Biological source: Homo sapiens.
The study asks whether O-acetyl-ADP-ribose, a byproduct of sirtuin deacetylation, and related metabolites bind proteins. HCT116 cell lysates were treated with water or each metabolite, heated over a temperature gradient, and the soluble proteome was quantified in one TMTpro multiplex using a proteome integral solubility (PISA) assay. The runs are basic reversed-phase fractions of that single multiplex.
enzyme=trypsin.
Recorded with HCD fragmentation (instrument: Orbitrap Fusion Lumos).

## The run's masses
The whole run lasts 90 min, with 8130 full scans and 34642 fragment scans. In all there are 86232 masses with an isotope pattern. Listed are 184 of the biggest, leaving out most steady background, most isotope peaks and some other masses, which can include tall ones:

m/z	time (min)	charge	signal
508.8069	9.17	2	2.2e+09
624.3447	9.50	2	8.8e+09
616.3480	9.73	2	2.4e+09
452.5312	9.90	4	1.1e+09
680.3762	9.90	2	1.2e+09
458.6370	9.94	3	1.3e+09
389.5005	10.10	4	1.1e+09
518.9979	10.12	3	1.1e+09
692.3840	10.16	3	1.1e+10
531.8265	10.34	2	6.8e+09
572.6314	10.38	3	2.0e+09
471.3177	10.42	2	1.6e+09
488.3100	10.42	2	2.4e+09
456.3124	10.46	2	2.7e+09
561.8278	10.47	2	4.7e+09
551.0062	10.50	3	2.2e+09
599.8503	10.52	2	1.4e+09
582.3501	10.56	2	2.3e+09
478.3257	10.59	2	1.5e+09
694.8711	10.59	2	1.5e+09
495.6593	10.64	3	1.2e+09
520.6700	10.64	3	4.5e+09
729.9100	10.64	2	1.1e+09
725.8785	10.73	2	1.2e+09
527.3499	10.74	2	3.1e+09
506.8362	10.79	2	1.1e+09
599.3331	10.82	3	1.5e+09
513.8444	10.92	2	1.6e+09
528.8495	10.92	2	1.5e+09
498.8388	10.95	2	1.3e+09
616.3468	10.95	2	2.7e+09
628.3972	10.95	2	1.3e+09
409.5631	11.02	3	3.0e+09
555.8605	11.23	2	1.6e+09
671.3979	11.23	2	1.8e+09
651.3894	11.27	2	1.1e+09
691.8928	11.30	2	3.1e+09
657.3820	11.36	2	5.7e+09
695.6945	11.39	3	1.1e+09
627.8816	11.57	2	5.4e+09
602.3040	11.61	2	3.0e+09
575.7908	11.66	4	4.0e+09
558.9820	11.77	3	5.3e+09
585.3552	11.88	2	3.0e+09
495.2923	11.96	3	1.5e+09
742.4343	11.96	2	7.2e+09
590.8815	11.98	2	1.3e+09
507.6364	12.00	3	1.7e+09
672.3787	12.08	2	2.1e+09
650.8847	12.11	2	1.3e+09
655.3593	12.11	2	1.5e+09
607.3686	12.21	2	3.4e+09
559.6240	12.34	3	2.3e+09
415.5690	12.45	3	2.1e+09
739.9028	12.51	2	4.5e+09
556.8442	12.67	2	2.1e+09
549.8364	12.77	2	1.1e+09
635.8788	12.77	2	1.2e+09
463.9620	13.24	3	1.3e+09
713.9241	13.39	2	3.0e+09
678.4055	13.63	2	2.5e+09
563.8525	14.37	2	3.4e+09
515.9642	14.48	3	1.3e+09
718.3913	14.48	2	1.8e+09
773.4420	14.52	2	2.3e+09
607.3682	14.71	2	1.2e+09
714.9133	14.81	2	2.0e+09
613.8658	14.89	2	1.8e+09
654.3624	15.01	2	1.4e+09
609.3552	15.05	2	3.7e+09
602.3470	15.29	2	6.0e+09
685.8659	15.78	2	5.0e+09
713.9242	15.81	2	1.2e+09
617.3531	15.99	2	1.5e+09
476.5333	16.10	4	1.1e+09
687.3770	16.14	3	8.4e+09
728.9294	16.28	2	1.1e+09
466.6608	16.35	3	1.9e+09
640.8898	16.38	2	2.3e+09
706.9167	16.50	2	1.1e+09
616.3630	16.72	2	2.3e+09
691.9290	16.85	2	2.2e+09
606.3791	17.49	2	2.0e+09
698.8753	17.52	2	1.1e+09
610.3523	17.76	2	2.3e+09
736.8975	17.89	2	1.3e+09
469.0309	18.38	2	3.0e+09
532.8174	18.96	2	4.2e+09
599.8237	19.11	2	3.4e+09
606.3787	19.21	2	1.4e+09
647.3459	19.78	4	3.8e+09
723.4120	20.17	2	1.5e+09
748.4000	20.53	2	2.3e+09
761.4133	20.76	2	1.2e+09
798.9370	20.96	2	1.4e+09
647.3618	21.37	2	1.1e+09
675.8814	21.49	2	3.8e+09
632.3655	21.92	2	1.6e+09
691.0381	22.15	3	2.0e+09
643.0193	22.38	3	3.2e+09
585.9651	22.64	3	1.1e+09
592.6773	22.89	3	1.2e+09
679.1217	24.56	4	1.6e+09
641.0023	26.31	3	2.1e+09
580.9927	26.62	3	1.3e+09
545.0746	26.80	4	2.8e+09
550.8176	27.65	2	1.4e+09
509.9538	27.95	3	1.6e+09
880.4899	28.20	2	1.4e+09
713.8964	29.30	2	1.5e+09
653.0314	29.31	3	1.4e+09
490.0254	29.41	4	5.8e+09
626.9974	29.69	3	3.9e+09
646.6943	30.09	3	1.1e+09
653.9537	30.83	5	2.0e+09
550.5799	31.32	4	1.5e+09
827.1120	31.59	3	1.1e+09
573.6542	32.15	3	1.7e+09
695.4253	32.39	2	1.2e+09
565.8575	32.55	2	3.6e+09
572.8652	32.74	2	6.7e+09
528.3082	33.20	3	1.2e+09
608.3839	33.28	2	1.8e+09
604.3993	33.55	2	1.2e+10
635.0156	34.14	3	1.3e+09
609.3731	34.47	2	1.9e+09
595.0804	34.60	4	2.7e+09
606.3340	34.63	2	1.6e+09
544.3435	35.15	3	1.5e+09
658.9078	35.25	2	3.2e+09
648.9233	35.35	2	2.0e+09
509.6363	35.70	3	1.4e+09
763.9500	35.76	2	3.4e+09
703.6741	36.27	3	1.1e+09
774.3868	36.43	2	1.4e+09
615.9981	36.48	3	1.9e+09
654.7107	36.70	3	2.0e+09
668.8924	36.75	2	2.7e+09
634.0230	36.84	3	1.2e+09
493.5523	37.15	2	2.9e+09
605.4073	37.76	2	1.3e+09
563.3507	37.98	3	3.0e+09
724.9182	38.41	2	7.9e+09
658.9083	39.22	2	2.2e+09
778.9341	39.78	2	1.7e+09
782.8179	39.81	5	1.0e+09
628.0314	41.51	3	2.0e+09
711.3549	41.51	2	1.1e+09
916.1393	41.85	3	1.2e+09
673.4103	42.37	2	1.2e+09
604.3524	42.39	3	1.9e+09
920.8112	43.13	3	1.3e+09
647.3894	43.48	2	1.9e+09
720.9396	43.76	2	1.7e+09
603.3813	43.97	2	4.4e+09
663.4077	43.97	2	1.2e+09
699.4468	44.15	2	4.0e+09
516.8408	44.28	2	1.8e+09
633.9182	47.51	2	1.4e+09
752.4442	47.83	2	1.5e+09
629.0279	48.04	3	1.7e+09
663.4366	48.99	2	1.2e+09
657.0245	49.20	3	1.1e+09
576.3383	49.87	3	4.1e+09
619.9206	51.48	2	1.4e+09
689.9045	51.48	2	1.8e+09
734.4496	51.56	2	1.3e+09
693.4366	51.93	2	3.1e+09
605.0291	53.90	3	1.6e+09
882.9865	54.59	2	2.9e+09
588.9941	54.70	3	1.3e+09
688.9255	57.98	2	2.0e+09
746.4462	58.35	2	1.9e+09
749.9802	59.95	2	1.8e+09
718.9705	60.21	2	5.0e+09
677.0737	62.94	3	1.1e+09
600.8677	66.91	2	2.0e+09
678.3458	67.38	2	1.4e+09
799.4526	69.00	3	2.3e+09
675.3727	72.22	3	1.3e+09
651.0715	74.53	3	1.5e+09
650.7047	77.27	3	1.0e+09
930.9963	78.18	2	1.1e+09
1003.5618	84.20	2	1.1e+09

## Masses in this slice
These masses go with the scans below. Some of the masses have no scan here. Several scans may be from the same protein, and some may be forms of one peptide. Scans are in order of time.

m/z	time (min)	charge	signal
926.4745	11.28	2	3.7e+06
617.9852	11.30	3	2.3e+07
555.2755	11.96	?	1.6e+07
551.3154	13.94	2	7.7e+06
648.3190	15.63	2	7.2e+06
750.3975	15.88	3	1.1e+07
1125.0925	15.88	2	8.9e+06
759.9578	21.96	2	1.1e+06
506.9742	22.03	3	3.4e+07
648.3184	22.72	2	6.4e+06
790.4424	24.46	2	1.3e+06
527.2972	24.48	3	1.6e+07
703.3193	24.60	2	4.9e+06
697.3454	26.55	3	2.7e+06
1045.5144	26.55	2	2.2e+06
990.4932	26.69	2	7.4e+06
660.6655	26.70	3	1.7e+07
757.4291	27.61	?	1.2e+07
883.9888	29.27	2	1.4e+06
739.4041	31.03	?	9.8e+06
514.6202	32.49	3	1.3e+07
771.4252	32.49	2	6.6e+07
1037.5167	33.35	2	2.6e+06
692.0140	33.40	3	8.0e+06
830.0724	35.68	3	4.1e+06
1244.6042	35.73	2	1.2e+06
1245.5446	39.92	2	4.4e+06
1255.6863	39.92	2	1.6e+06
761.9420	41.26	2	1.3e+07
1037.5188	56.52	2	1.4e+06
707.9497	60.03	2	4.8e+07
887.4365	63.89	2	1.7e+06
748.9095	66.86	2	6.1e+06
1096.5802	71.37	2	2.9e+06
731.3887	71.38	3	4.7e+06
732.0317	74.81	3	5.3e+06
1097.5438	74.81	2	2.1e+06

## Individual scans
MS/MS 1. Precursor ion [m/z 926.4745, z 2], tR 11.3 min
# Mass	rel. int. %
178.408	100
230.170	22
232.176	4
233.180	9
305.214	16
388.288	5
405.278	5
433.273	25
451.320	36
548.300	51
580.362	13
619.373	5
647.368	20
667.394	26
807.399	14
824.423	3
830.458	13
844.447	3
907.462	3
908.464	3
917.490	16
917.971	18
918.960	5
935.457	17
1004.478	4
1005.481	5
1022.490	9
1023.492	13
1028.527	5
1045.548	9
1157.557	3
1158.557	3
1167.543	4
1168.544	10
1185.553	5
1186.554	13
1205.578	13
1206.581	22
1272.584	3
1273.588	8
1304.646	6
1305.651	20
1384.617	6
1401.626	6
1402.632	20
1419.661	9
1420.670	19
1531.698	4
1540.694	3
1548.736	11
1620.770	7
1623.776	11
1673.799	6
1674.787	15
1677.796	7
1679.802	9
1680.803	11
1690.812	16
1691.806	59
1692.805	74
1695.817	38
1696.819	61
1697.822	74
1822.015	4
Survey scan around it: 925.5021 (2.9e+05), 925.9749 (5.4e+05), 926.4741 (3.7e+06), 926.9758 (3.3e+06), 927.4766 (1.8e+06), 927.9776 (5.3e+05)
First choice: [+304.2071]-QDVC[+57.0215]QSYSEK[+304.2071]
P(correct): 0.99
Other candidates: none in contention
Peaks accounted for: 305.214 cleaved tag, 405.278 a(1), 433.273 b(1), 451.320 y(1), 548.300 b(2), 580.362 y(2), 619.373 a(3), 647.368 b(3), 667.394 y(3), 807.399 b(4), 830.458 y(4), 907.462 a(5), 908.464 a(5) iso1, 917.490 y(5), 935.457 b(5), 1004.478 b(6)-H2O, 1022.490 b(6), 1028.527 y(6)-NH3, 1045.548 y(6), 1157.557 a(7), 1158.557 a(7) iso1, 1167.543 b(7)-H2O, 1185.553 b(7), 1205.578 y(7), 1272.584 b(8), 1304.646 y(8), 1401.626 b(9)

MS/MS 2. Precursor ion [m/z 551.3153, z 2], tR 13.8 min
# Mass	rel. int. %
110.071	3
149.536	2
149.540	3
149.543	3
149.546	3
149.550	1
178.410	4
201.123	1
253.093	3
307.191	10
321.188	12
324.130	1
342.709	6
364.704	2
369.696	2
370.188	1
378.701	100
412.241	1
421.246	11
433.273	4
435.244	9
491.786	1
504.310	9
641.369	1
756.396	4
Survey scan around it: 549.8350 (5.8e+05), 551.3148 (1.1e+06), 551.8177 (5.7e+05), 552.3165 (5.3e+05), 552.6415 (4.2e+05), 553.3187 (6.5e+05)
First choice: [+304.2071]-QAHDILT
P(correct): 0.98
Other candidates: none in contention
Peaks accounted for: 110.071 immonium H, 253.093 internal HD, 324.130 internal AHD, 369.696 b(4)-H2O(2+), 370.188 b(4)-NH3(2+), 378.701 b(4)(2+), 433.273 b(1), 435.244 b(5)(2+), 491.786 b(6)(2+), 504.310 b(2), 641.369 b(3), 756.396 b(4)

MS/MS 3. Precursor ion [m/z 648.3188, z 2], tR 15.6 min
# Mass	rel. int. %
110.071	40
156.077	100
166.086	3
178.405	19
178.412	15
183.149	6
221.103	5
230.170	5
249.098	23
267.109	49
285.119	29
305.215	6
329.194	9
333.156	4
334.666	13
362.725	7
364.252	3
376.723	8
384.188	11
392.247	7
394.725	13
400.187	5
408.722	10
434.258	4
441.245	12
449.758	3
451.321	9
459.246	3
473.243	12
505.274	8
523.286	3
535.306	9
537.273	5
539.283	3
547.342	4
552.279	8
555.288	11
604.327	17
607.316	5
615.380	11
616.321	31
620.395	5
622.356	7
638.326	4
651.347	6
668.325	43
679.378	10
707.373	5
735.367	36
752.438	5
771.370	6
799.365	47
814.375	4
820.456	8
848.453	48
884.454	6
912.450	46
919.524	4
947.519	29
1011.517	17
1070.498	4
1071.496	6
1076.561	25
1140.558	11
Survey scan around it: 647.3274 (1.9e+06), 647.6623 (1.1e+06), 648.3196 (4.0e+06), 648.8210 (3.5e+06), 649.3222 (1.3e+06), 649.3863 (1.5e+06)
First choice: [+304.2071]-SM[+15.9949]EMLVEH
P(correct): 0.99
Other candidates: none in contention
Peaks accounted for: 110.071 immonium H, 156.077 y(1), 267.109 y(2)-H2O, 285.119 y(2), 305.215 cleaved tag, 364.252 a(1), 384.188 y(3), 392.247 b(1), 473.243 internal EMLV, 539.283 b(2), 604.327 b(3)-CH4SO, 616.321 precursor-CH4SO(2+), 668.325 b(3), 735.367 b(4)-CH4SO, 771.370 a(4), 799.365 b(4), 848.453 b(5)-CH4SO, 884.454 a(5), 912.450 b(5), 947.519 b(6)-CH4SO, 1011.517 b(6), 1076.561 b(7)-CH4SO, 1140.558 b(7)

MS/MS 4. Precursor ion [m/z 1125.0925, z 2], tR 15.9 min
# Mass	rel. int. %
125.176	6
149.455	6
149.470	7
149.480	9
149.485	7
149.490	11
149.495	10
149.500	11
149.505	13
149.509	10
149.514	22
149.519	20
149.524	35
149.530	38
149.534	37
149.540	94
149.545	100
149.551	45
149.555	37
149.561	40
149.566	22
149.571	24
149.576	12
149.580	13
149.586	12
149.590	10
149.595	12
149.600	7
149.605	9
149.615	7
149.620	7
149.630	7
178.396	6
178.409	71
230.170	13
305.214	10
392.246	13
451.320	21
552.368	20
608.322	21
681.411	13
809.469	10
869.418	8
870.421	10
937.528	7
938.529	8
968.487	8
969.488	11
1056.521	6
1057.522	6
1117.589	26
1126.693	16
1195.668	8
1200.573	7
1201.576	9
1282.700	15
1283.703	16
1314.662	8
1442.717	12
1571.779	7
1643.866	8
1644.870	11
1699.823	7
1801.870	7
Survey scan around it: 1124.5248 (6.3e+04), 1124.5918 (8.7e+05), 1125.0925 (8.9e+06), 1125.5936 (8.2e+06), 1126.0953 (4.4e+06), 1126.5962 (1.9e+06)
First choice: [+304.2071]-STDSSSVSGSLQQETK[+304.2071]
P(correct): 0.90
Other candidates: none in contention
Peaks accounted for: 305.214 cleaved tag, 392.246 b(1), 451.320 y(1), 552.368 y(2), 608.322 b(3), 681.411 y(3), 809.469 y(4), 869.418 b(6), 937.528 y(5), 968.487 b(7)

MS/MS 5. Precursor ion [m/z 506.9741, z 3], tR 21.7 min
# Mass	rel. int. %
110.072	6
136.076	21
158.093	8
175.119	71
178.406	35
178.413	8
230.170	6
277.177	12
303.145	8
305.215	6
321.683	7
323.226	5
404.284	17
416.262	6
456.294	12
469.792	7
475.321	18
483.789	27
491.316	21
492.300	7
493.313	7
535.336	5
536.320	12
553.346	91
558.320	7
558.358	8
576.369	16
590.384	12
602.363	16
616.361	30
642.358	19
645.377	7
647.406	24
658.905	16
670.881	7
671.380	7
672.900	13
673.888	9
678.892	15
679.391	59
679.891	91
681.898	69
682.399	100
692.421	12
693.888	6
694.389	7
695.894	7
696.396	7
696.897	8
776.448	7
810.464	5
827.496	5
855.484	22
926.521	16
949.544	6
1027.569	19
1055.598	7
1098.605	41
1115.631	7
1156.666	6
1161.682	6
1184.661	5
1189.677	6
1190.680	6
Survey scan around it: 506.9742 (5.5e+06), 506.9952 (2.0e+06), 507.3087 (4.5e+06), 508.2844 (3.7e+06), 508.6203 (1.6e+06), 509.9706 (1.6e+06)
First choice: [+304.2071]-VATAYRPPALR
P(correct): 0.99
Other candidates: none in contention
Peaks accounted for: 136.076 immonium Y, 158.093 y(1)-NH3, 175.119 y(1), 277.177 y(5)(2+), 305.215 cleaved tag, 404.284 b(1), 456.294 y(4), 475.321 b(2), 483.789 b(6)(2+), 536.320 y(5)-NH3, 553.346 y(5), 558.320 y(10)(2+), 558.358 b(3)-H2O, 576.369 b(3), 616.361 b(9)(2+), 647.406 b(4), 672.900 b(10)(2+), 692.421 y(6)-NH3, 810.464 b(5), 855.484 y(7)-NH3, 926.521 y(8)-NH3, 949.544 b(6)-NH3, 1027.569 y(9)-NH3, 1098.605 y(10)-NH3, 1115.631 y(10)

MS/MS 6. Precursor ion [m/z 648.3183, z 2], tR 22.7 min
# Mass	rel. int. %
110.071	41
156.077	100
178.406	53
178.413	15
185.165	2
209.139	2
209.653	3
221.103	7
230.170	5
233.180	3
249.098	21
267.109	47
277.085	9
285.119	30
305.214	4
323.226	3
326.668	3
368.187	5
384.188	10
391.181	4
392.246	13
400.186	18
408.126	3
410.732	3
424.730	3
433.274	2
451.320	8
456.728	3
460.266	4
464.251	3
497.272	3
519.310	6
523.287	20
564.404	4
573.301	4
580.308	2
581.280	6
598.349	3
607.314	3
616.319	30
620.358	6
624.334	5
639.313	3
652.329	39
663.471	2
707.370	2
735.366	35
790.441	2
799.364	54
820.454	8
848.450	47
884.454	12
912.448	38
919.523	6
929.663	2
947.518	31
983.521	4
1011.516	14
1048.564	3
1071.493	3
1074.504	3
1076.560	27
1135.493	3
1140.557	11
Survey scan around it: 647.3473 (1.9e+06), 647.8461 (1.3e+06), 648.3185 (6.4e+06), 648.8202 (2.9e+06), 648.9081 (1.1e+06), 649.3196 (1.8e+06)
The same precursor as scan 3, but 7 min later. A modification may sit on another residue here, which would move the fragments between the two sites. Shared peaks include scan 3's b(1), b(4), b(5), b(6), b(7), y(1), y(2) and y(3).
First choice: [+304.2071]-SMEM[+15.9949]LVEH
P(correct): 0.99
Other candidates: none in contention
Peaks accounted for: 110.071 immonium H, 156.077 y(1), 267.109 y(2)-H2O, 277.085 internal EM[+15.9949], 285.119 y(2), 305.214 cleaved tag, 384.188 y(3), 392.246 b(1), 408.126 internal MEM[+15.9949], 497.272 y(4), 523.287 b(2), 580.308 y(5)-CH4SO, 616.319 precursor-CH4SO(2+), 624.334 a(3), 639.313 precursor-H2O(2+), 652.329 b(3), 735.366 b(4)-CH4SO, 799.364 b(4), 848.450 b(5)-CH4SO, 884.454 a(5), 912.448 b(5), 947.518 b(6)-CH4SO, 983.521 a(6), 1011.516 b(6), 1076.560 b(7)-CH4SO, 1140.557 b(7)

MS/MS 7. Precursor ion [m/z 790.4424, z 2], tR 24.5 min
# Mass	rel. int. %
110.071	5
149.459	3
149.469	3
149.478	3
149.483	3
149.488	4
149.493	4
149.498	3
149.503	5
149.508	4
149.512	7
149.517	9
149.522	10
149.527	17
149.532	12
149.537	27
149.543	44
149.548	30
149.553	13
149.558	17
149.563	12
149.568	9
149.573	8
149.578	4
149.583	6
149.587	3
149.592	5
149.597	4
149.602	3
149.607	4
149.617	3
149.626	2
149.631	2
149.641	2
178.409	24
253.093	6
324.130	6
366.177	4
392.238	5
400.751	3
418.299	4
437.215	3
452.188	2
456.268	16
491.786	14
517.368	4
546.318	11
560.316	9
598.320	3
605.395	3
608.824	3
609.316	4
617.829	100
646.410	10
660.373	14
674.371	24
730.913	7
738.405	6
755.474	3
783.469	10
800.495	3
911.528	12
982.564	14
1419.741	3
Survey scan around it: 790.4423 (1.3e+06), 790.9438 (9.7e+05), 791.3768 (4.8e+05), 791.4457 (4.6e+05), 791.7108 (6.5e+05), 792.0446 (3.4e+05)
Compared with scan 2, this peptide measures about 478.25 Da heavier. Moved by the same mass, divided by the ion's charge: that scan's b(1) to 911.528 (b(5) here), b(2) to 982.564 (b(6) here), b(4)(2+) to 617.829 (b(8)(2+) here), b(5)(2+) to 674.371 (b(9)(2+) here), b(6)(2+) to 730.913 (b(10)(2+) here).
First choice: [+304.2071]-LVEHQAHDILT
P(correct): 0.99
Other candidates: none in contention
Peaks accounted for: 110.071 immonium H, 324.130 internal AHD, 366.177 internal VEH, 418.299 b(1), 437.215 internal AHDI, 452.188 internal QAHD, 456.268 b(5)(2+), 491.786 b(6)(2+), 517.368 b(2), 560.316 b(7)(2+), 598.320 y(5), 608.824 b(8)-H2O(2+), 609.316 b(8)-NH3(2+), 617.829 b(8)(2+), 646.410 b(3), 674.371 b(9)(2+), 730.913 b(10)(2+), 755.474 a(4), 783.469 b(4), 911.528 b(5), 982.564 b(6)

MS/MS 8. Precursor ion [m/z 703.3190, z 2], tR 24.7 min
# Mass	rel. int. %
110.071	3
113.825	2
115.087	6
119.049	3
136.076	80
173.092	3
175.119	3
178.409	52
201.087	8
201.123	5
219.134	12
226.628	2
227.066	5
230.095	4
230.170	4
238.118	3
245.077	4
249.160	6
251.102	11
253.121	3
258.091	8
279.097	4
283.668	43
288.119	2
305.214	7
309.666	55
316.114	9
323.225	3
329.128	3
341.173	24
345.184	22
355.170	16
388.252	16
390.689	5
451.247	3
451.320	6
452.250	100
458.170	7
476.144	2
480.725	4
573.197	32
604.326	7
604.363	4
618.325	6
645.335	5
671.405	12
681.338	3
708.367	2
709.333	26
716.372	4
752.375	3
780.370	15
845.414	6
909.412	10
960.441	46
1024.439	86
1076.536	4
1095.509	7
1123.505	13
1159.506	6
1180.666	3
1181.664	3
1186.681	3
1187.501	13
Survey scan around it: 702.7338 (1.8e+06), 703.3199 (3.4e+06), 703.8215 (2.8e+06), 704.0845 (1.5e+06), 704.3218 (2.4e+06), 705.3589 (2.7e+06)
First choice: [+304.2071]-M[+15.9949]PC[+57.0215]AEDYLS
P(correct): 0.99
Other candidates: none in contention
Peaks accounted for: 136.076 immonium Y, 201.123 y(2)-H2O, 219.134 y(2), 305.214 cleaved tag, 316.114 internal AED, 329.128 internal PC[+57.0215]A, 452.250 b(1), 458.170 internal PC[+57.0215]AE, 476.144 internal C[+57.0215]AED, 573.197 internal PC[+57.0215]AED, 645.335 b(3)-CH4SO, 681.338 a(3), 709.333 b(3), 716.372 b(4)-CH4SO, 752.375 a(4), 780.370 b(4), 845.414 b(5)-CH4SO, 909.412 b(5), 960.441 b(6)-CH4SO, 1024.439 b(6), 1123.505 b(7)-CH4SO, 1159.506 a(7), 1187.501 b(7)

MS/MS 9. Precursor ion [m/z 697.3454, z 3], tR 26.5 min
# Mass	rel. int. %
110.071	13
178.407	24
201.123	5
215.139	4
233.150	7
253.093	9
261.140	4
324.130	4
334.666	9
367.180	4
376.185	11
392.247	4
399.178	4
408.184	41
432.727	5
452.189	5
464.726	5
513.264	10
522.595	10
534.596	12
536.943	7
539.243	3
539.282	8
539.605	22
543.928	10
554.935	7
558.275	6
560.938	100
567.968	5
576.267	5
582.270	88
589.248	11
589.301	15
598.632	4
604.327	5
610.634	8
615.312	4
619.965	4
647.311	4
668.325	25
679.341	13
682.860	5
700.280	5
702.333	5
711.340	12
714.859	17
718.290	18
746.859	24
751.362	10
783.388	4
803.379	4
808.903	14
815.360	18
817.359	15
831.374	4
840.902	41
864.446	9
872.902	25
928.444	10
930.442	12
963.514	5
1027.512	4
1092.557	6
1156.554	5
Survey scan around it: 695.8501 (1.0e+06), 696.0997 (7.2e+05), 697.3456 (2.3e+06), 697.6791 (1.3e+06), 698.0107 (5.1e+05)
Against scan 3, this peptide measures about 794.39 Da heavier. Shared peaks include that scan's b(1), b(2) and b(3).
First choice: [+304.2071]-SM[+15.9949]EM[+15.9949]LVEHQAHDILT
P(correct): 0.99
Other candidates: none in contention
Peaks accounted for: 110.071 immonium H, 215.139 y(2)-H2O, 233.150 y(2), 324.130 internal AHD, 392.247 b(1), 452.189 internal QAHD, 539.282 b(2), 604.327 b(3)-CH4SO, 647.311 b(8)(2+), 668.325 b(3), 702.333 b(9)-H2O(2+), 711.340 b(9)(2+), 746.859 b(10)(2+), 751.362 b(4)-CH4SO, 815.360 b(4), 864.446 b(5)-CH4SO, 872.902 b(12)(2+), 928.444 b(5), 963.514 b(6)-CH4SO, 1027.512 b(6), 1092.557 b(7)-CH4SO, 1156.554 b(7)

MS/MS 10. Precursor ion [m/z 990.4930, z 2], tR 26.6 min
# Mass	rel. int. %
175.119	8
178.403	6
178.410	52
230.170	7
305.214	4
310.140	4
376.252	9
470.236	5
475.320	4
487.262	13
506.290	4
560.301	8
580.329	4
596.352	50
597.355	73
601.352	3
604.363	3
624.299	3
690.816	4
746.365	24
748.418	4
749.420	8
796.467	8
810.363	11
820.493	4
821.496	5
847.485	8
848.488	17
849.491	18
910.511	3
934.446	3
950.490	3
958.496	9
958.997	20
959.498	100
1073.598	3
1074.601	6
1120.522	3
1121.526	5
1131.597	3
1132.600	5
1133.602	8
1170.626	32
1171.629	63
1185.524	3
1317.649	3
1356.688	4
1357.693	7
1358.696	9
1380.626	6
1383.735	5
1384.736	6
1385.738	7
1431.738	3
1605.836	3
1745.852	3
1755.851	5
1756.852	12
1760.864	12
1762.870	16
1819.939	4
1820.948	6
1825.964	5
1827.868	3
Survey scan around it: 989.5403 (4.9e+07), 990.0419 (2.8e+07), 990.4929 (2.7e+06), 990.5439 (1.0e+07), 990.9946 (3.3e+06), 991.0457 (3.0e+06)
First choice: [+304.2071]-GM[+15.9949]DADPYNPVLPTNR
P(correct): 0.90
Other candidates: none in contention
Peaks accounted for: 175.119 y(1), 305.214 cleaved tag, 470.236 y(4)-NH3, 487.262 y(4), 560.301 b(3)-CH4SO, 624.299 b(3), 746.365 b(5)-CH4SO, 796.467 y(7), 810.363 b(5), 910.511 y(8), 958.496 precursor-CH4SO(2+), 958.997 precursor-CH4SO(2+) iso1, 1120.522 b(8)-CH4SO, 1170.626 y(10), 1356.688 y(12), 1357.693 y(12) iso1, 1358.696 y(12) iso2
Probable co-eluting peptide: [+304.2071]-AVESGVPQPPDPPVQR (2+), giving 475.320 b(2), 596.352 y(5), 604.363 b(3), 748.418 b(5), 847.485 b(6)

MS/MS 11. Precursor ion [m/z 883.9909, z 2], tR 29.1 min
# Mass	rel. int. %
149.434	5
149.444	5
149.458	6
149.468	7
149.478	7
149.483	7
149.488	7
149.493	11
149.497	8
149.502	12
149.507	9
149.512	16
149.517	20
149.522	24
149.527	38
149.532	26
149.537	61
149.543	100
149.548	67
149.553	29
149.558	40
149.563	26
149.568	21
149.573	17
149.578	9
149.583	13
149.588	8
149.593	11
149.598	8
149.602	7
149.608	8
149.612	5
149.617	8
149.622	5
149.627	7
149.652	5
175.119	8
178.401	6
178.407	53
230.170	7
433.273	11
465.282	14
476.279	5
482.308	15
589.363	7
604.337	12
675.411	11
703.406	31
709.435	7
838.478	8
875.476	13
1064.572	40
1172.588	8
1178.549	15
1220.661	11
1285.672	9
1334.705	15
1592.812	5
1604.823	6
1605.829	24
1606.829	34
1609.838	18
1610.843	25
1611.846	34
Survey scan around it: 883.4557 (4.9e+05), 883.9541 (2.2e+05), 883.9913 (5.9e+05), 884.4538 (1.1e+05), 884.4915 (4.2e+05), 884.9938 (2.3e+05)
First choice: [+304.2071]-QNGVPEENLPPIR
P(correct): 0.99
Other candidates: none in contention
Peaks accounted for: 175.119 y(1), 433.273 b(1), 465.282 y(4)-NH3, 482.308 y(4), 604.337 b(3), 675.411 a(4), 703.406 b(4), 709.435 y(6), 838.478 y(7), 875.476 precursor-NH3(2+), 1064.572 y(9), 1172.588 b(8), 1220.661 y(11), 1285.672 b(9), 1334.705 y(12)

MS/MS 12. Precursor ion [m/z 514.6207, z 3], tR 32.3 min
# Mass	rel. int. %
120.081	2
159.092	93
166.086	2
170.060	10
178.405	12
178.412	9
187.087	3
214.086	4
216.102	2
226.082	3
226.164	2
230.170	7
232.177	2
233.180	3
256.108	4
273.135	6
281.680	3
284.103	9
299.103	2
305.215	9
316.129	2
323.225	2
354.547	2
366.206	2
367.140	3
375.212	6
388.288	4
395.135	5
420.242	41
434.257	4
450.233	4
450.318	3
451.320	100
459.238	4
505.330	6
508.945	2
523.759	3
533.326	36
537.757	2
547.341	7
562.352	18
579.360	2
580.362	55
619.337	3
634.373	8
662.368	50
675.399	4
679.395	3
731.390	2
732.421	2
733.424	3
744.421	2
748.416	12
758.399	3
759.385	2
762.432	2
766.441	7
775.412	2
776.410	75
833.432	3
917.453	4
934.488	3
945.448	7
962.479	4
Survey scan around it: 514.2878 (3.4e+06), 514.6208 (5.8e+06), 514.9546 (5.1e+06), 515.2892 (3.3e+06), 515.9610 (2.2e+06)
First choice: [+304.2071]-DLENWEK[+304.2071]
P(correct): 0.98
Other candidates: none in contention
Peaks accounted for: 159.092 immonium W, 226.164 y(1)(2+), 281.680 y(2)-H2O(2+), 305.215 cleaved tag, 316.129 internal WE, 375.212 y(3)-NH3(2+), 420.242 b(1), 451.320 y(1), 505.330 a(2), 508.945 precursor-NH3(3+), 533.326 b(2), 562.352 y(2)-H2O, 580.362 y(2), 634.373 a(3), 662.368 b(3), 748.416 a(4), 758.399 b(4)-H2O, 759.385 b(4)-NH3, 766.441 y(3), 776.410 b(4)

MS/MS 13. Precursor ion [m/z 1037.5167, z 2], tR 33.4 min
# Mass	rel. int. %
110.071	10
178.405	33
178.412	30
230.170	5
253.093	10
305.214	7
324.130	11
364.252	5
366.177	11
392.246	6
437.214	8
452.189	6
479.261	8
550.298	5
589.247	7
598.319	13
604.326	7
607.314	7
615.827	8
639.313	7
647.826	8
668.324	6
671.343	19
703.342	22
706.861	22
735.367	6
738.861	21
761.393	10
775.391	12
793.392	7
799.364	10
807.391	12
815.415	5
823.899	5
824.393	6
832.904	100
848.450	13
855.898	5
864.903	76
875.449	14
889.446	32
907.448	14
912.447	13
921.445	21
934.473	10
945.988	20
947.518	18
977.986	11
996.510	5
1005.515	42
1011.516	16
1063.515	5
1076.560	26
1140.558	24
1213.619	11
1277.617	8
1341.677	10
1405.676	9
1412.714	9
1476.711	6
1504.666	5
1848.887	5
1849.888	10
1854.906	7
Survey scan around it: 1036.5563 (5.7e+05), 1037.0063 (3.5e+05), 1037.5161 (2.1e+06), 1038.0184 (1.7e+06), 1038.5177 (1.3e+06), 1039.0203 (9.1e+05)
Compared with scan 9, the neutral mass is about 16.00 Da lighter. Recurring here: scan 9's b(1) and b(3). Shifted by that mass, divided by the ion's charge: scan 9's b(4) to 799.364, b(5) to 912.447, b(6) to 1011.516, b(7) to 1140.558, b(8)(2+) to 639.313.
First choice: [+304.2071]-SM[+15.9949]EMLVEHQAHDILT
P(correct): 0.95
Other candidates: none in contention
Peaks accounted for: 110.071 immonium H, 253.093 internal HD, 305.214 cleaved tag, 324.130 internal AHD, 364.252 a(1), 366.177 internal VEH, 392.246 b(1), 437.214 internal AHDI, 452.189 internal QAHD, 479.261 internal LVEH, 598.319 y(5), 604.326 b(3)-CH4SO, 639.313 b(8)(2+), 668.324 b(3), 703.342 b(9)(2+), 735.367 b(4)-CH4SO, 738.861 b(10)(2+), 799.364 b(4), 807.391 b(11)(2+), 848.450 b(5)-CH4SO, 855.898 b(12)-H2O(2+), 864.903 b(12)(2+), 912.447 b(5), 921.445 b(13)(2+), 934.473 y(8), 947.518 b(6)-CH4SO, 977.986 b(14)(2+), 1005.515 precursor-CH4SO(2+), 1011.516 b(6), 1063.515 y(9), 1076.560 b(7)-CH4SO, 1140.558 b(7), 1213.619 b(8)-CH4SO, 1277.617 b(8), 1341.677 b(9)-CH4SO, 1405.676 b(9), 1412.714 b(10)-CH4SO, 1476.711 b(10)

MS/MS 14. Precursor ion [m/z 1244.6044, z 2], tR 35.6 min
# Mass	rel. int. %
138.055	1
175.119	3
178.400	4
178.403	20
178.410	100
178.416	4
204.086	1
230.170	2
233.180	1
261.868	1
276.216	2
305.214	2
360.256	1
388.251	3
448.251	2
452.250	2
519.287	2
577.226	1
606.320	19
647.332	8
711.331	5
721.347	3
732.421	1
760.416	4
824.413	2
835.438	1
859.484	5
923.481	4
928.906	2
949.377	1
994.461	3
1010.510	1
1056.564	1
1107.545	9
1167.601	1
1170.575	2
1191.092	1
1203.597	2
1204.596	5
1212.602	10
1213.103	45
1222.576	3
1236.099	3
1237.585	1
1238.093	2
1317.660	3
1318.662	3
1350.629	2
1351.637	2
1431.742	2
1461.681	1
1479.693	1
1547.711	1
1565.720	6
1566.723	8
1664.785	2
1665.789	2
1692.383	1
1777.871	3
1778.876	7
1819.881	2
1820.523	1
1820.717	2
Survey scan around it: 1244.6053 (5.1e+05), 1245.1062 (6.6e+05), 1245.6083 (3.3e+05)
First choice: [+304.2071]-M[+15.9949]GSDLVSQQDIC[+57.0215]IDSASSVR
P(correct): 0.99
Other candidates: none in contention
Peaks accounted for: 175.119 y(1), 305.214 cleaved tag, 448.251 y(4), 452.250 b(1), 519.287 y(5), 606.320 y(6), 647.332 b(4)-CH4SO, 711.331 b(4), 721.347 y(7), 760.416 b(5)-CH4SO, 824.413 b(5), 859.484 b(6)-CH4SO, 923.481 b(6), 994.461 y(9), 1010.510 b(7), 1107.545 y(10), 1212.602 precursor-CH4SO(2+), 1222.576 y(11), 1236.099 precursor-NH3(2+), 1317.660 b(10)-CH4SO, 1318.662 b(10)-CH4SO iso1, 1350.629 y(12), 1351.637 y(12) iso1, 1547.711 y(14)-H2O, 1565.720 y(14), 1566.723 y(14) iso1, 1664.785 y(15), 1665.789 y(15) iso1, 1777.871 y(16)

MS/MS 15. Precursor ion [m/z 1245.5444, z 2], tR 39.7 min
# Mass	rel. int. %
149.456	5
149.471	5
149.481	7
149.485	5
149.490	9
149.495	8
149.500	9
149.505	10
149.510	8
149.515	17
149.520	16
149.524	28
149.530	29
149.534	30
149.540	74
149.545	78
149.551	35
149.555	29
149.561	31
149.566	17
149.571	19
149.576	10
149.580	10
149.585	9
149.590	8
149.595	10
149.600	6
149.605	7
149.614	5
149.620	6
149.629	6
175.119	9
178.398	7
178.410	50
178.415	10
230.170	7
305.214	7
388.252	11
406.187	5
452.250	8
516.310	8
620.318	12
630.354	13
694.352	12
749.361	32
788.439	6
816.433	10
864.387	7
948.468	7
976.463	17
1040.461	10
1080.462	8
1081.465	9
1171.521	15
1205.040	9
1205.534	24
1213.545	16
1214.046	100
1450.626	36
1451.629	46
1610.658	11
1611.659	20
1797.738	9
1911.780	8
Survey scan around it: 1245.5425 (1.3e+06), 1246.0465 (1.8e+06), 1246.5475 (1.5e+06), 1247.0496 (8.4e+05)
First choice: [+304.2071]-M[+15.9949]QNWC[+57.0215]PSWSEDETLC[+57.0215]AR
P(correct): 0.90
Other candidates: none in contention
Peaks accounted for: 175.119 y(1), 305.214 cleaved tag, 406.187 y(3), 452.250 b(1), 516.310 b(2)-CH4SO, 620.318 y(5), 630.354 b(3)-CH4SO, 694.352 b(3), 749.361 y(6), 816.433 b(4)-CH4SO, 864.387 y(7), 976.463 b(5)-CH4SO, 1040.461 b(5), 1080.462 y(9), 1081.465 y(9) iso1, 1213.545 precursor-CH4SO(2+), 1450.626 y(12), 1451.629 y(12) iso1, 1610.658 y(13), 1611.659 y(13) iso1

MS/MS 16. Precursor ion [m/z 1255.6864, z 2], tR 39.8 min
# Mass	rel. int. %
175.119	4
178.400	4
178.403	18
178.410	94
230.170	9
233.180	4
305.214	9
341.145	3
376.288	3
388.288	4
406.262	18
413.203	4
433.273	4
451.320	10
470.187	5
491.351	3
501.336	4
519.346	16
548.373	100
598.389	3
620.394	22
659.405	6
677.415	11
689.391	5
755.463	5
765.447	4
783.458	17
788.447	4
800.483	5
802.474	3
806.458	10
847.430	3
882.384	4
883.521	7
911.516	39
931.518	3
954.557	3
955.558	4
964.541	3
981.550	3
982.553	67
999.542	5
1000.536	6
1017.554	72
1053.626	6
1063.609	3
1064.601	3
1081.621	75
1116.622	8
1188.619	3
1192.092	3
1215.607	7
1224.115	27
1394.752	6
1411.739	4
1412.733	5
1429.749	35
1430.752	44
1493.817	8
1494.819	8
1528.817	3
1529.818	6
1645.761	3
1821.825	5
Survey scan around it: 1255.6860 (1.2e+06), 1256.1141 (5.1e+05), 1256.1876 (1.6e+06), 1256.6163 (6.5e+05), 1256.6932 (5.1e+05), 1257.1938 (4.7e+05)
First choice: [+304.2071]-TITYQAVPSEVPNEEPK[+304.2071]
P(correct): 0.99
Other candidates: none in contention
Peaks accounted for: 305.214 cleaved tag, 341.145 internal PNE, 406.262 b(1), 413.203 internal VPSE, 451.320 y(1), 470.187 internal PNEE, 491.351 a(2), 501.336 b(2)-H2O, 519.346 b(2), 548.373 y(2), 620.394 b(3), 659.405 y(3)-H2O, 677.415 y(3), 755.463 a(4), 765.447 b(4)-H2O, 783.458 b(4), 788.447 y(4)-H2O, 806.458 y(4), 883.521 a(5), 911.516 b(5), 954.557 a(6), 955.558 a(6) iso1, 964.541 b(6)-H2O, 982.553 b(6), 999.542 y(6)-H2O, 1000.536 y(6)-NH3, 1017.554 y(6), 1053.626 a(7), 1063.609 b(7)-H2O, 1064.601 b(7)-NH3, 1081.621 b(7), 1116.622 y(7), 1394.752 b(10), 1411.739 y(10)-H2O, 1412.733 y(10)-NH3, 1429.749 y(10), 1430.752 y(10) iso1, 1493.817 b(11), 1494.819 b(11) iso1, 1528.817 y(11), 1529.818 y(11) iso1

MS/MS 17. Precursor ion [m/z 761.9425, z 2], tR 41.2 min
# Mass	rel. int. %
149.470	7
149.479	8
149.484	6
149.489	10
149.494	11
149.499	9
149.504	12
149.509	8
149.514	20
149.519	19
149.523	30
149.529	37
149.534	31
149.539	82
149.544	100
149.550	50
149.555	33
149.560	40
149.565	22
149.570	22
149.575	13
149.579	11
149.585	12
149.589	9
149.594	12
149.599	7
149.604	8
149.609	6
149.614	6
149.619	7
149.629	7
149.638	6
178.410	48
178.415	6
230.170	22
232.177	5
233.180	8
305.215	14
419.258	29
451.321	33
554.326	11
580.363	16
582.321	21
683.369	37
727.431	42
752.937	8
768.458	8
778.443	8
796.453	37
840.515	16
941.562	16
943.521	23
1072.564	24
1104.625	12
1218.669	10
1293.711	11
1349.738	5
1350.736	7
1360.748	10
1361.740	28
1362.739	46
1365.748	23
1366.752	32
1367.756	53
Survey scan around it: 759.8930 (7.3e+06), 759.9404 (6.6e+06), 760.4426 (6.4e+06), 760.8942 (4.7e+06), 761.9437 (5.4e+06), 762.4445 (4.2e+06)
First choice: [+304.2071]-NYTIFEK[+304.2071]
P(correct): 0.99
Other candidates: none in contention
Peaks accounted for: 305.215 cleaved tag, 419.258 b(1), 451.321 y(1), 554.326 a(2), 580.363 y(2), 582.321 b(2), 683.369 b(3), 727.431 y(3), 752.937 precursor-H2O(2+), 768.458 a(4), 778.443 b(4)-H2O, 796.453 b(4), 840.515 y(4), 941.562 y(5), 943.521 b(5), 1072.564 b(6), 1104.625 y(6)

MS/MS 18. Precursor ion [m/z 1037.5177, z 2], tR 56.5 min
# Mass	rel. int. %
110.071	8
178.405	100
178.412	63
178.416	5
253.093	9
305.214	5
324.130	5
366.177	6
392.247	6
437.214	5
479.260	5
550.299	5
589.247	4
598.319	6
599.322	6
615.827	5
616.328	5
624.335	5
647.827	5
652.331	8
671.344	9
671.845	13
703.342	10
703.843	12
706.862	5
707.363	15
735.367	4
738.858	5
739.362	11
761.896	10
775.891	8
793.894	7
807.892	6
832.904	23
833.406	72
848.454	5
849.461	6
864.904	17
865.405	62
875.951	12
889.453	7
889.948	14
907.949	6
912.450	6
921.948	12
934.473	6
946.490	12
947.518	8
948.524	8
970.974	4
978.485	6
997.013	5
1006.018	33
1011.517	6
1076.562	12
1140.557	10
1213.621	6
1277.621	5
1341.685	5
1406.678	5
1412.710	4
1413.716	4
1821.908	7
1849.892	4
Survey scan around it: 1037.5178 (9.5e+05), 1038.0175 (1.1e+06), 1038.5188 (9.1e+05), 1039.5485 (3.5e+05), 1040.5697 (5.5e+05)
Same precursor as scan 13, but 23 min later. A modification may sit on another residue here, which would move the fragments between the two sites. The peaks in common include scan 13's b(6), b(7), b(8), b(9)(2+), b(10)(2+), b(12)(2+), y(5) and y(8).
First choice: [+304.2071]-SMEM[+15.9949]LVEHQAHDILT
P(correct): 0.95
Other candidates: none in contention
Peaks accounted for: 110.071 immonium H, 305.214 cleaved tag, 392.247 b(1), 598.319 y(5), 624.335 a(3), 652.331 b(3), 703.342 b(9)(2+), 703.843 b(9)(2+) iso1, 735.367 b(4)-CH4SO, 738.858 b(10)(2+), 848.454 b(5)-CH4SO, 864.904 b(12)(2+), 912.450 b(5), 934.473 y(8), 947.518 b(6)-CH4SO, 948.524 b(6)-CH4SO iso1, 1011.517 b(6), 1076.562 b(7)-CH4SO, 1140.557 b(7), 1213.621 b(8)-CH4SO, 1277.621 b(8), 1341.685 b(9)-CH4SO, 1412.710 b(10)-CH4SO, 1413.716 b(10)-CH4SO iso1

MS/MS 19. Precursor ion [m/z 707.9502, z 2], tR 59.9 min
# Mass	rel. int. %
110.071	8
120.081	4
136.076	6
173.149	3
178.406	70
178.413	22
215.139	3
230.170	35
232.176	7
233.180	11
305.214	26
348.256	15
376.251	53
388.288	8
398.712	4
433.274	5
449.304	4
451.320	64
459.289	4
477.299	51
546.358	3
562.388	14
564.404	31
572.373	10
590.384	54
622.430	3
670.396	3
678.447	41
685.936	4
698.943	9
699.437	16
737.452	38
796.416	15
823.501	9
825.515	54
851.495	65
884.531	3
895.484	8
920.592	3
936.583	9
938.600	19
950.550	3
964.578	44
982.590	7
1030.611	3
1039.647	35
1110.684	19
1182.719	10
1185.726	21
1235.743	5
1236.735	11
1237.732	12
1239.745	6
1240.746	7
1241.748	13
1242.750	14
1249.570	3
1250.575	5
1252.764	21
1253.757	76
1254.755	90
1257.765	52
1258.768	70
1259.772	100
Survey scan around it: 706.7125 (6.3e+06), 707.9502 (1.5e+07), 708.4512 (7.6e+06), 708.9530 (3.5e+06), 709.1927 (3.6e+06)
First choice: [+304.2071]-ATIFNLK[+304.2071]
P(correct): 0.99
Other candidates: none in contention
Peaks accounted for: 120.081 immonium F, 215.139 internal TI, 305.214 cleaved tag, 348.256 a(1), 376.251 b(1), 449.304 a(2), 451.320 y(1), 459.289 b(2)-H2O, 477.299 b(2), 562.388 a(3), 564.404 y(2), 572.373 b(3)-H2O, 590.384 b(3), 678.447 y(3), 698.943 precursor-H2O(2+), 699.437 precursor-NH3(2+), 737.452 b(4), 823.501 a(5), 825.515 y(4), 851.495 b(5), 936.583 a(6), 938.600 y(5), 964.578 b(6), 1039.647 y(6)

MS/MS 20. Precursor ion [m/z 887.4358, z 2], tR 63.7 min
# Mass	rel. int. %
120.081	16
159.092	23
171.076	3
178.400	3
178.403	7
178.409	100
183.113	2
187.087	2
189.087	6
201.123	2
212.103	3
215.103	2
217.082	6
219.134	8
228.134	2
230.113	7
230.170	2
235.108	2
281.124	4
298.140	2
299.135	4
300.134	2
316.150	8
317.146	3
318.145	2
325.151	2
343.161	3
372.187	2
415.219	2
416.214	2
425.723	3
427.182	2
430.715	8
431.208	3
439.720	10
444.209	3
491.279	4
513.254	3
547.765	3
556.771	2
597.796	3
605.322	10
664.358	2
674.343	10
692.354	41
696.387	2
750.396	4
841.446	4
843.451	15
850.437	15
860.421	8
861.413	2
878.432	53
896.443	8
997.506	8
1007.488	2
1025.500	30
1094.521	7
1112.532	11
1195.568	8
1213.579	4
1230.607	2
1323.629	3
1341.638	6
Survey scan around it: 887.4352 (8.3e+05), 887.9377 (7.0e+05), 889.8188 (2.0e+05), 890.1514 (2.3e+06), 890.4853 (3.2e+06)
First choice: [+304.2071]-GENSWFSTQVDTV
P(correct): 0.99
Other candidates: none in contention
Peaks accounted for: 120.081 immonium F, 159.092 immonium W, 171.076 internal ST-H2O, 189.087 internal ST, 201.123 y(2)-H2O, 212.103 internal TQ-H2O, 215.103 internal VD, 217.082 internal DT, 219.134 y(2), 228.134 internal QV, 230.113 internal TQ, 235.108 internal FS, 299.135 internal STQ-H2O, 316.150 y(3)-H2O, 317.146 internal STQ, 343.161 internal QVD, 415.219 y(4)-H2O, 416.214 internal STQV, 444.209 internal TQVD, 491.279 b(2), 605.322 b(3), 664.358 a(4), 674.343 b(4)-H2O, 692.354 b(4), 850.437 a(5), 860.421 b(5)-H2O, 861.413 b(5)-NH3, 878.432 b(5), 896.443 y(8), 997.506 a(6), 1007.488 b(6)-H2O, 1025.500 b(6), 1094.521 b(7)-H2O, 1112.532 b(7), 1195.568 b(8)-H2O, 1213.579 b(8), 1323.629 b(9)-H2O, 1341.638 b(9)

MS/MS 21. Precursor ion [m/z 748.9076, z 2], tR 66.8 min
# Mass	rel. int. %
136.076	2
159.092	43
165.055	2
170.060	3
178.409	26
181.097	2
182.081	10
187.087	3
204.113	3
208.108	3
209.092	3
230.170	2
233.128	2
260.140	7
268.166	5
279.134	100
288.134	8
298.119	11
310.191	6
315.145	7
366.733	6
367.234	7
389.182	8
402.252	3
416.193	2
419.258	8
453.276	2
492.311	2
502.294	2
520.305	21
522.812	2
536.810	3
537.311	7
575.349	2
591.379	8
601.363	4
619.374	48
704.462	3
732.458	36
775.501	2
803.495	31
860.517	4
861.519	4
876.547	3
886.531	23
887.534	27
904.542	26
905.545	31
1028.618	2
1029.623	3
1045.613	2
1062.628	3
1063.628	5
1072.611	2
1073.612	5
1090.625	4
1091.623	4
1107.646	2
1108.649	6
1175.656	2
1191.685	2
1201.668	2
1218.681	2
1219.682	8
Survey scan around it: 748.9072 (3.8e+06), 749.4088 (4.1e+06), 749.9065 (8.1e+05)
First choice: [+304.2071]-NTVLATWQPY
P(correct): 0.99
Other candidates: none in contention
Peaks accounted for: 136.076 immonium Y, 159.092 immonium W, 182.081 y(1), 260.140 internal TW-CO, 279.134 y(2), 288.134 internal TW, 315.145 internal WQ, 389.182 y(3)-H2O, 416.193 internal TWQ, 419.258 b(1), 492.311 a(2), 502.294 b(2)-H2O, 520.305 b(2), 591.379 a(3), 601.363 b(3)-H2O, 619.374 b(3), 704.462 a(4), 732.458 b(4), 775.501 a(5), 803.495 b(5), 876.547 a(6), 886.531 b(6)-H2O, 904.542 b(6), 1062.628 a(7), 1072.611 b(7)-H2O, 1090.625 b(7), 1091.623 b(7) iso1, 1218.681 b(8)

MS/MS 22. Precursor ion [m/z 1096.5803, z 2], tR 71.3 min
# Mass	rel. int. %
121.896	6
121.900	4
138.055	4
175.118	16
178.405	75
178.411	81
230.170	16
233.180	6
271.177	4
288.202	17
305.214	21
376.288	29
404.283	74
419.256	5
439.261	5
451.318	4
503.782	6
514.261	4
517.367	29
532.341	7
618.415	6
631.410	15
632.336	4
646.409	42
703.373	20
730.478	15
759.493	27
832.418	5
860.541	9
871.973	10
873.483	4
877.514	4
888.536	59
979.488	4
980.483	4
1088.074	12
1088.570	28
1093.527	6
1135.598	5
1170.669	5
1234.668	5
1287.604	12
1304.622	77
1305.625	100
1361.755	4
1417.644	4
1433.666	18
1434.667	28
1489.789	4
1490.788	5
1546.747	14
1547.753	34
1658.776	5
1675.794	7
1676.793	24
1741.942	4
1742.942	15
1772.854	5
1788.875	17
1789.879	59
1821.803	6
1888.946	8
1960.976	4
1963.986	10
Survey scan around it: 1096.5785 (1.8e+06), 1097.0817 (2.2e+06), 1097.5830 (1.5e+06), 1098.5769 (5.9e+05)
First choice: [+304.2071]-VLELEPNNFEATNELR
P(correct): 0.99
Other candidates: none in contention
Peaks accounted for: 175.118 y(1), 271.177 y(2)-NH3, 288.202 y(2), 305.214 cleaved tag, 376.288 a(1), 404.283 b(1), 514.261 y(4)-NH3, 517.367 b(2), 618.415 a(3), 632.336 y(5), 646.409 b(3), 703.373 y(6), 759.493 b(4), 832.418 y(7), 860.541 a(5), 888.536 b(5), 979.488 y(8), 980.483 y(8) iso1, 1088.074 precursor-NH3(2+), 1088.570 precursor-NH3(2+) iso1, 1093.527 y(9), 1287.604 y(11)-NH3, 1304.622 y(11), 1305.625 y(11) iso1, 1433.666 y(12), 1434.667 y(12) iso1, 1489.789 b(10), 1490.788 b(10) iso1, 1546.747 y(13), 1658.776 y(14)-NH3, 1675.794 y(14), 1788.875 y(15)

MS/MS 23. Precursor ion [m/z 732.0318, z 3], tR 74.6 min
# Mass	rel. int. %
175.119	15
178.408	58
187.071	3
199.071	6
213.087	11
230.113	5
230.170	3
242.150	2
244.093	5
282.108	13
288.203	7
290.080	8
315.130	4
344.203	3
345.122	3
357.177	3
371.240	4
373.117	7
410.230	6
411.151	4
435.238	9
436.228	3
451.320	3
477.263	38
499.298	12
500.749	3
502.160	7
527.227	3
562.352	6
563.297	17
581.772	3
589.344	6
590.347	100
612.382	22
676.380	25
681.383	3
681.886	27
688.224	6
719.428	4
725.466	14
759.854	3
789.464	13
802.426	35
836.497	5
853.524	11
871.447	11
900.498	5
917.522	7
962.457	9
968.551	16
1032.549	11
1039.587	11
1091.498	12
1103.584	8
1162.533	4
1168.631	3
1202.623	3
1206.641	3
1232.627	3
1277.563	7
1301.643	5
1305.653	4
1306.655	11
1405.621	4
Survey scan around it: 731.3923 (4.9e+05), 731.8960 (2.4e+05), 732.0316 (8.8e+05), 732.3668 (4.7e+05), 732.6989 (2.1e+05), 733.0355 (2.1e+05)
First choice: [+304.2071]-GDLPDC[+57.0215]EADQLLQM[+15.9949]IR
P(correct): 0.99
Other candidates: none in contention
Peaks accounted for: 175.119 y(1), 187.071 internal AD, 213.087 internal PD, 242.150 internal QL, 244.093 internal DQ, 288.203 y(2), 290.080 internal C[+57.0215]E, 315.130 internal ADQ, 357.177 internal DQL, 371.240 y(3)-CH4SO, 373.117 internal PDC[+57.0215], 435.238 y(3), 477.263 b(2), 499.298 y(4)-CH4SO, 502.160 internal PDC[+57.0215]E, 562.352 a(3), 563.297 y(4), 590.347 b(3), 612.382 y(5)-CH4SO, 676.380 y(5), 688.224 internal PDC[+57.0215]EAD, 725.466 y(6)-CH4SO, 789.464 y(6), 802.426 b(5), 853.524 y(7)-CH4SO, 900.498 y(7)-NH3, 917.522 y(7), 962.457 b(6), 968.551 y(8)-CH4SO, 1032.549 y(8), 1039.587 y(9)-CH4SO, 1091.498 b(7), 1103.584 y(9), 1162.533 b(8), 1168.631 y(10)-CH4SO, 1232.627 y(10), 1277.563 b(9), 1405.621 b(10)

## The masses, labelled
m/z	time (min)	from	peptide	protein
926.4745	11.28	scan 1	[+304.2071]-QDVC[+57.0215]QSYSEK[+304.2071]	RPAP3
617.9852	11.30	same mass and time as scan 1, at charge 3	[+304.2071]-QDVC[+57.0215]QSYSEK[+304.2071]	RPAP3
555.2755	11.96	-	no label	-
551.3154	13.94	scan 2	[+304.2071]-QAHDILT	PSMD13
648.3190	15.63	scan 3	[+304.2071]-SM[+15.9949]EMLVEH	PSMD13
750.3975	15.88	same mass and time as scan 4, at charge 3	[+304.2071]-STDSSSVSGSLQQETK[+304.2071]	CAAP1
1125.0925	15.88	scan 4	[+304.2071]-STDSSSVSGSLQQETK[+304.2071]	CAAP1
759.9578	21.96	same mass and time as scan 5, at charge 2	[+304.2071]-VATAYRPPALR	EIF2A
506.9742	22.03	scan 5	[+304.2071]-VATAYRPPALR	EIF2A
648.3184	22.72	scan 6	[+304.2071]-SMEM[+15.9949]LVEH	PSMD13
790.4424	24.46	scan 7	[+304.2071]-LVEHQAHDILT	PSMD13
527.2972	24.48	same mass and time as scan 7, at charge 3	[+304.2071]-LVEHQAHDILT	PSMD13
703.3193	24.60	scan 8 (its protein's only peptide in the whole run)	[+304.2071]-M[+15.9949]PC[+57.0215]AEDYLS	ALB (rests on one peptide)
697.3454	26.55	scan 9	[+304.2071]-SM[+15.9949]EM[+15.9949]LVEHQAHDILT	PSMD13
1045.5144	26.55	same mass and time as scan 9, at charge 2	[+304.2071]-SM[+15.9949]EM[+15.9949]LVEHQAHDILT	PSMD13
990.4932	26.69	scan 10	[+304.2071]-GM[+15.9949]DADPYNPVLPTNR	RPAP3
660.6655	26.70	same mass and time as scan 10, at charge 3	[+304.2071]-GM[+15.9949]DADPYNPVLPTNR	RPAP3
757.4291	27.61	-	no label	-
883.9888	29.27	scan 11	[+304.2071]-QNGVPEENLPPIR	RPAP3
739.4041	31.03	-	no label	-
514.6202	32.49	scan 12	[+304.2071]-DLENWEK[+304.2071]	RPAP3
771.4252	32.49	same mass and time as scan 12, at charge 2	[+304.2071]-DLENWEK[+304.2071]	RPAP3
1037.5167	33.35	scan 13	[+304.2071]-SM[+15.9949]EMLVEHQAHDILT	PSMD13
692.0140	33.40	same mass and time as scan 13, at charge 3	[+304.2071]-SM[+15.9949]EMLVEHQAHDILT	PSMD13
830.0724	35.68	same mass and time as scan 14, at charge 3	[+304.2071]-M[+15.9949]GSDLVSQQDIC[+57.0215]IDSASSVR	CAAP1
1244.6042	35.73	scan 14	[+304.2071]-M[+15.9949]GSDLVSQQDIC[+57.0215]IDSASSVR	CAAP1
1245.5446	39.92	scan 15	[+304.2071]-M[+15.9949]QNWC[+57.0215]PSWSEDETLC[+57.0215]AR	EIF2A
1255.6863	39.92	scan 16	[+304.2071]-TITYQAVPSEVPNEEPK[+304.2071]	EIF2A
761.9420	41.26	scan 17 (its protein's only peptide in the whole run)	[+304.2071]-NYTIFEK[+304.2071]	CRNKL1 (rests on one peptide)
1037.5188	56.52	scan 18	[+304.2071]-SMEM[+15.9949]LVEHQAHDILT	PSMD13
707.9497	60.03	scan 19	[+304.2071]-ATIFNLK[+304.2071]	EIF2A
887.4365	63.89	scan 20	[+304.2071]-GENSWFSTQVDTV	SLC3A2
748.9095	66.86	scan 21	[+304.2071]-NTVLATWQPY	EIF2A
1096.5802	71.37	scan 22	[+304.2071]-VLELEPNNFEATNELR	RPAP3
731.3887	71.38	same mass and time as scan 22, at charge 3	[+304.2071]-VLELEPNNFEATNELR	RPAP3
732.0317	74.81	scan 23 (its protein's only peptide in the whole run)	[+304.2071]-GDLPDC[+57.0215]EADQLLQM[+15.9949]IR	ATXN3 (rests on one peptide)
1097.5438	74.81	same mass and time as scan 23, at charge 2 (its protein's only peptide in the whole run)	[+304.2071]-GDLPDC[+57.0215]EADQLLQM[+15.9949]IR	ATXN3 (rests on one peptide)

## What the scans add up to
- Scans 1, 10, 11, 12 and 22: 5 peptides of RNA polymerase II-associated protein 3 (RPAP3, Q9H6T3). These scans cover residues 27-33, 45-57, 159-173, 227-242 and 516-525 of its 665 residues.
- Scans 2, 3, 6, 7, 9, 13 and 18: 4 peptides of 26S proteasome non-ATPase regulatory subunit 13 (PSMD13, Q9UNM6). These scans cover residues 362-376 of its 376 residues.
- Scans 4 and 14: 2 peptides of Caspase activity and apoptosis inhibitor 1 (CAAP1, Q9H8G2). These scans cover residues 89-104 and 215-234 of its 361 residues.
- Scans 5, 15, 16, 19 and 21: 5 peptides of Eukaryotic translation initiation factor 2A (EIF2A, Q9BY44). These scans cover residues 87-96, 128-144, 299-305 and 425-452 of its 585 residues.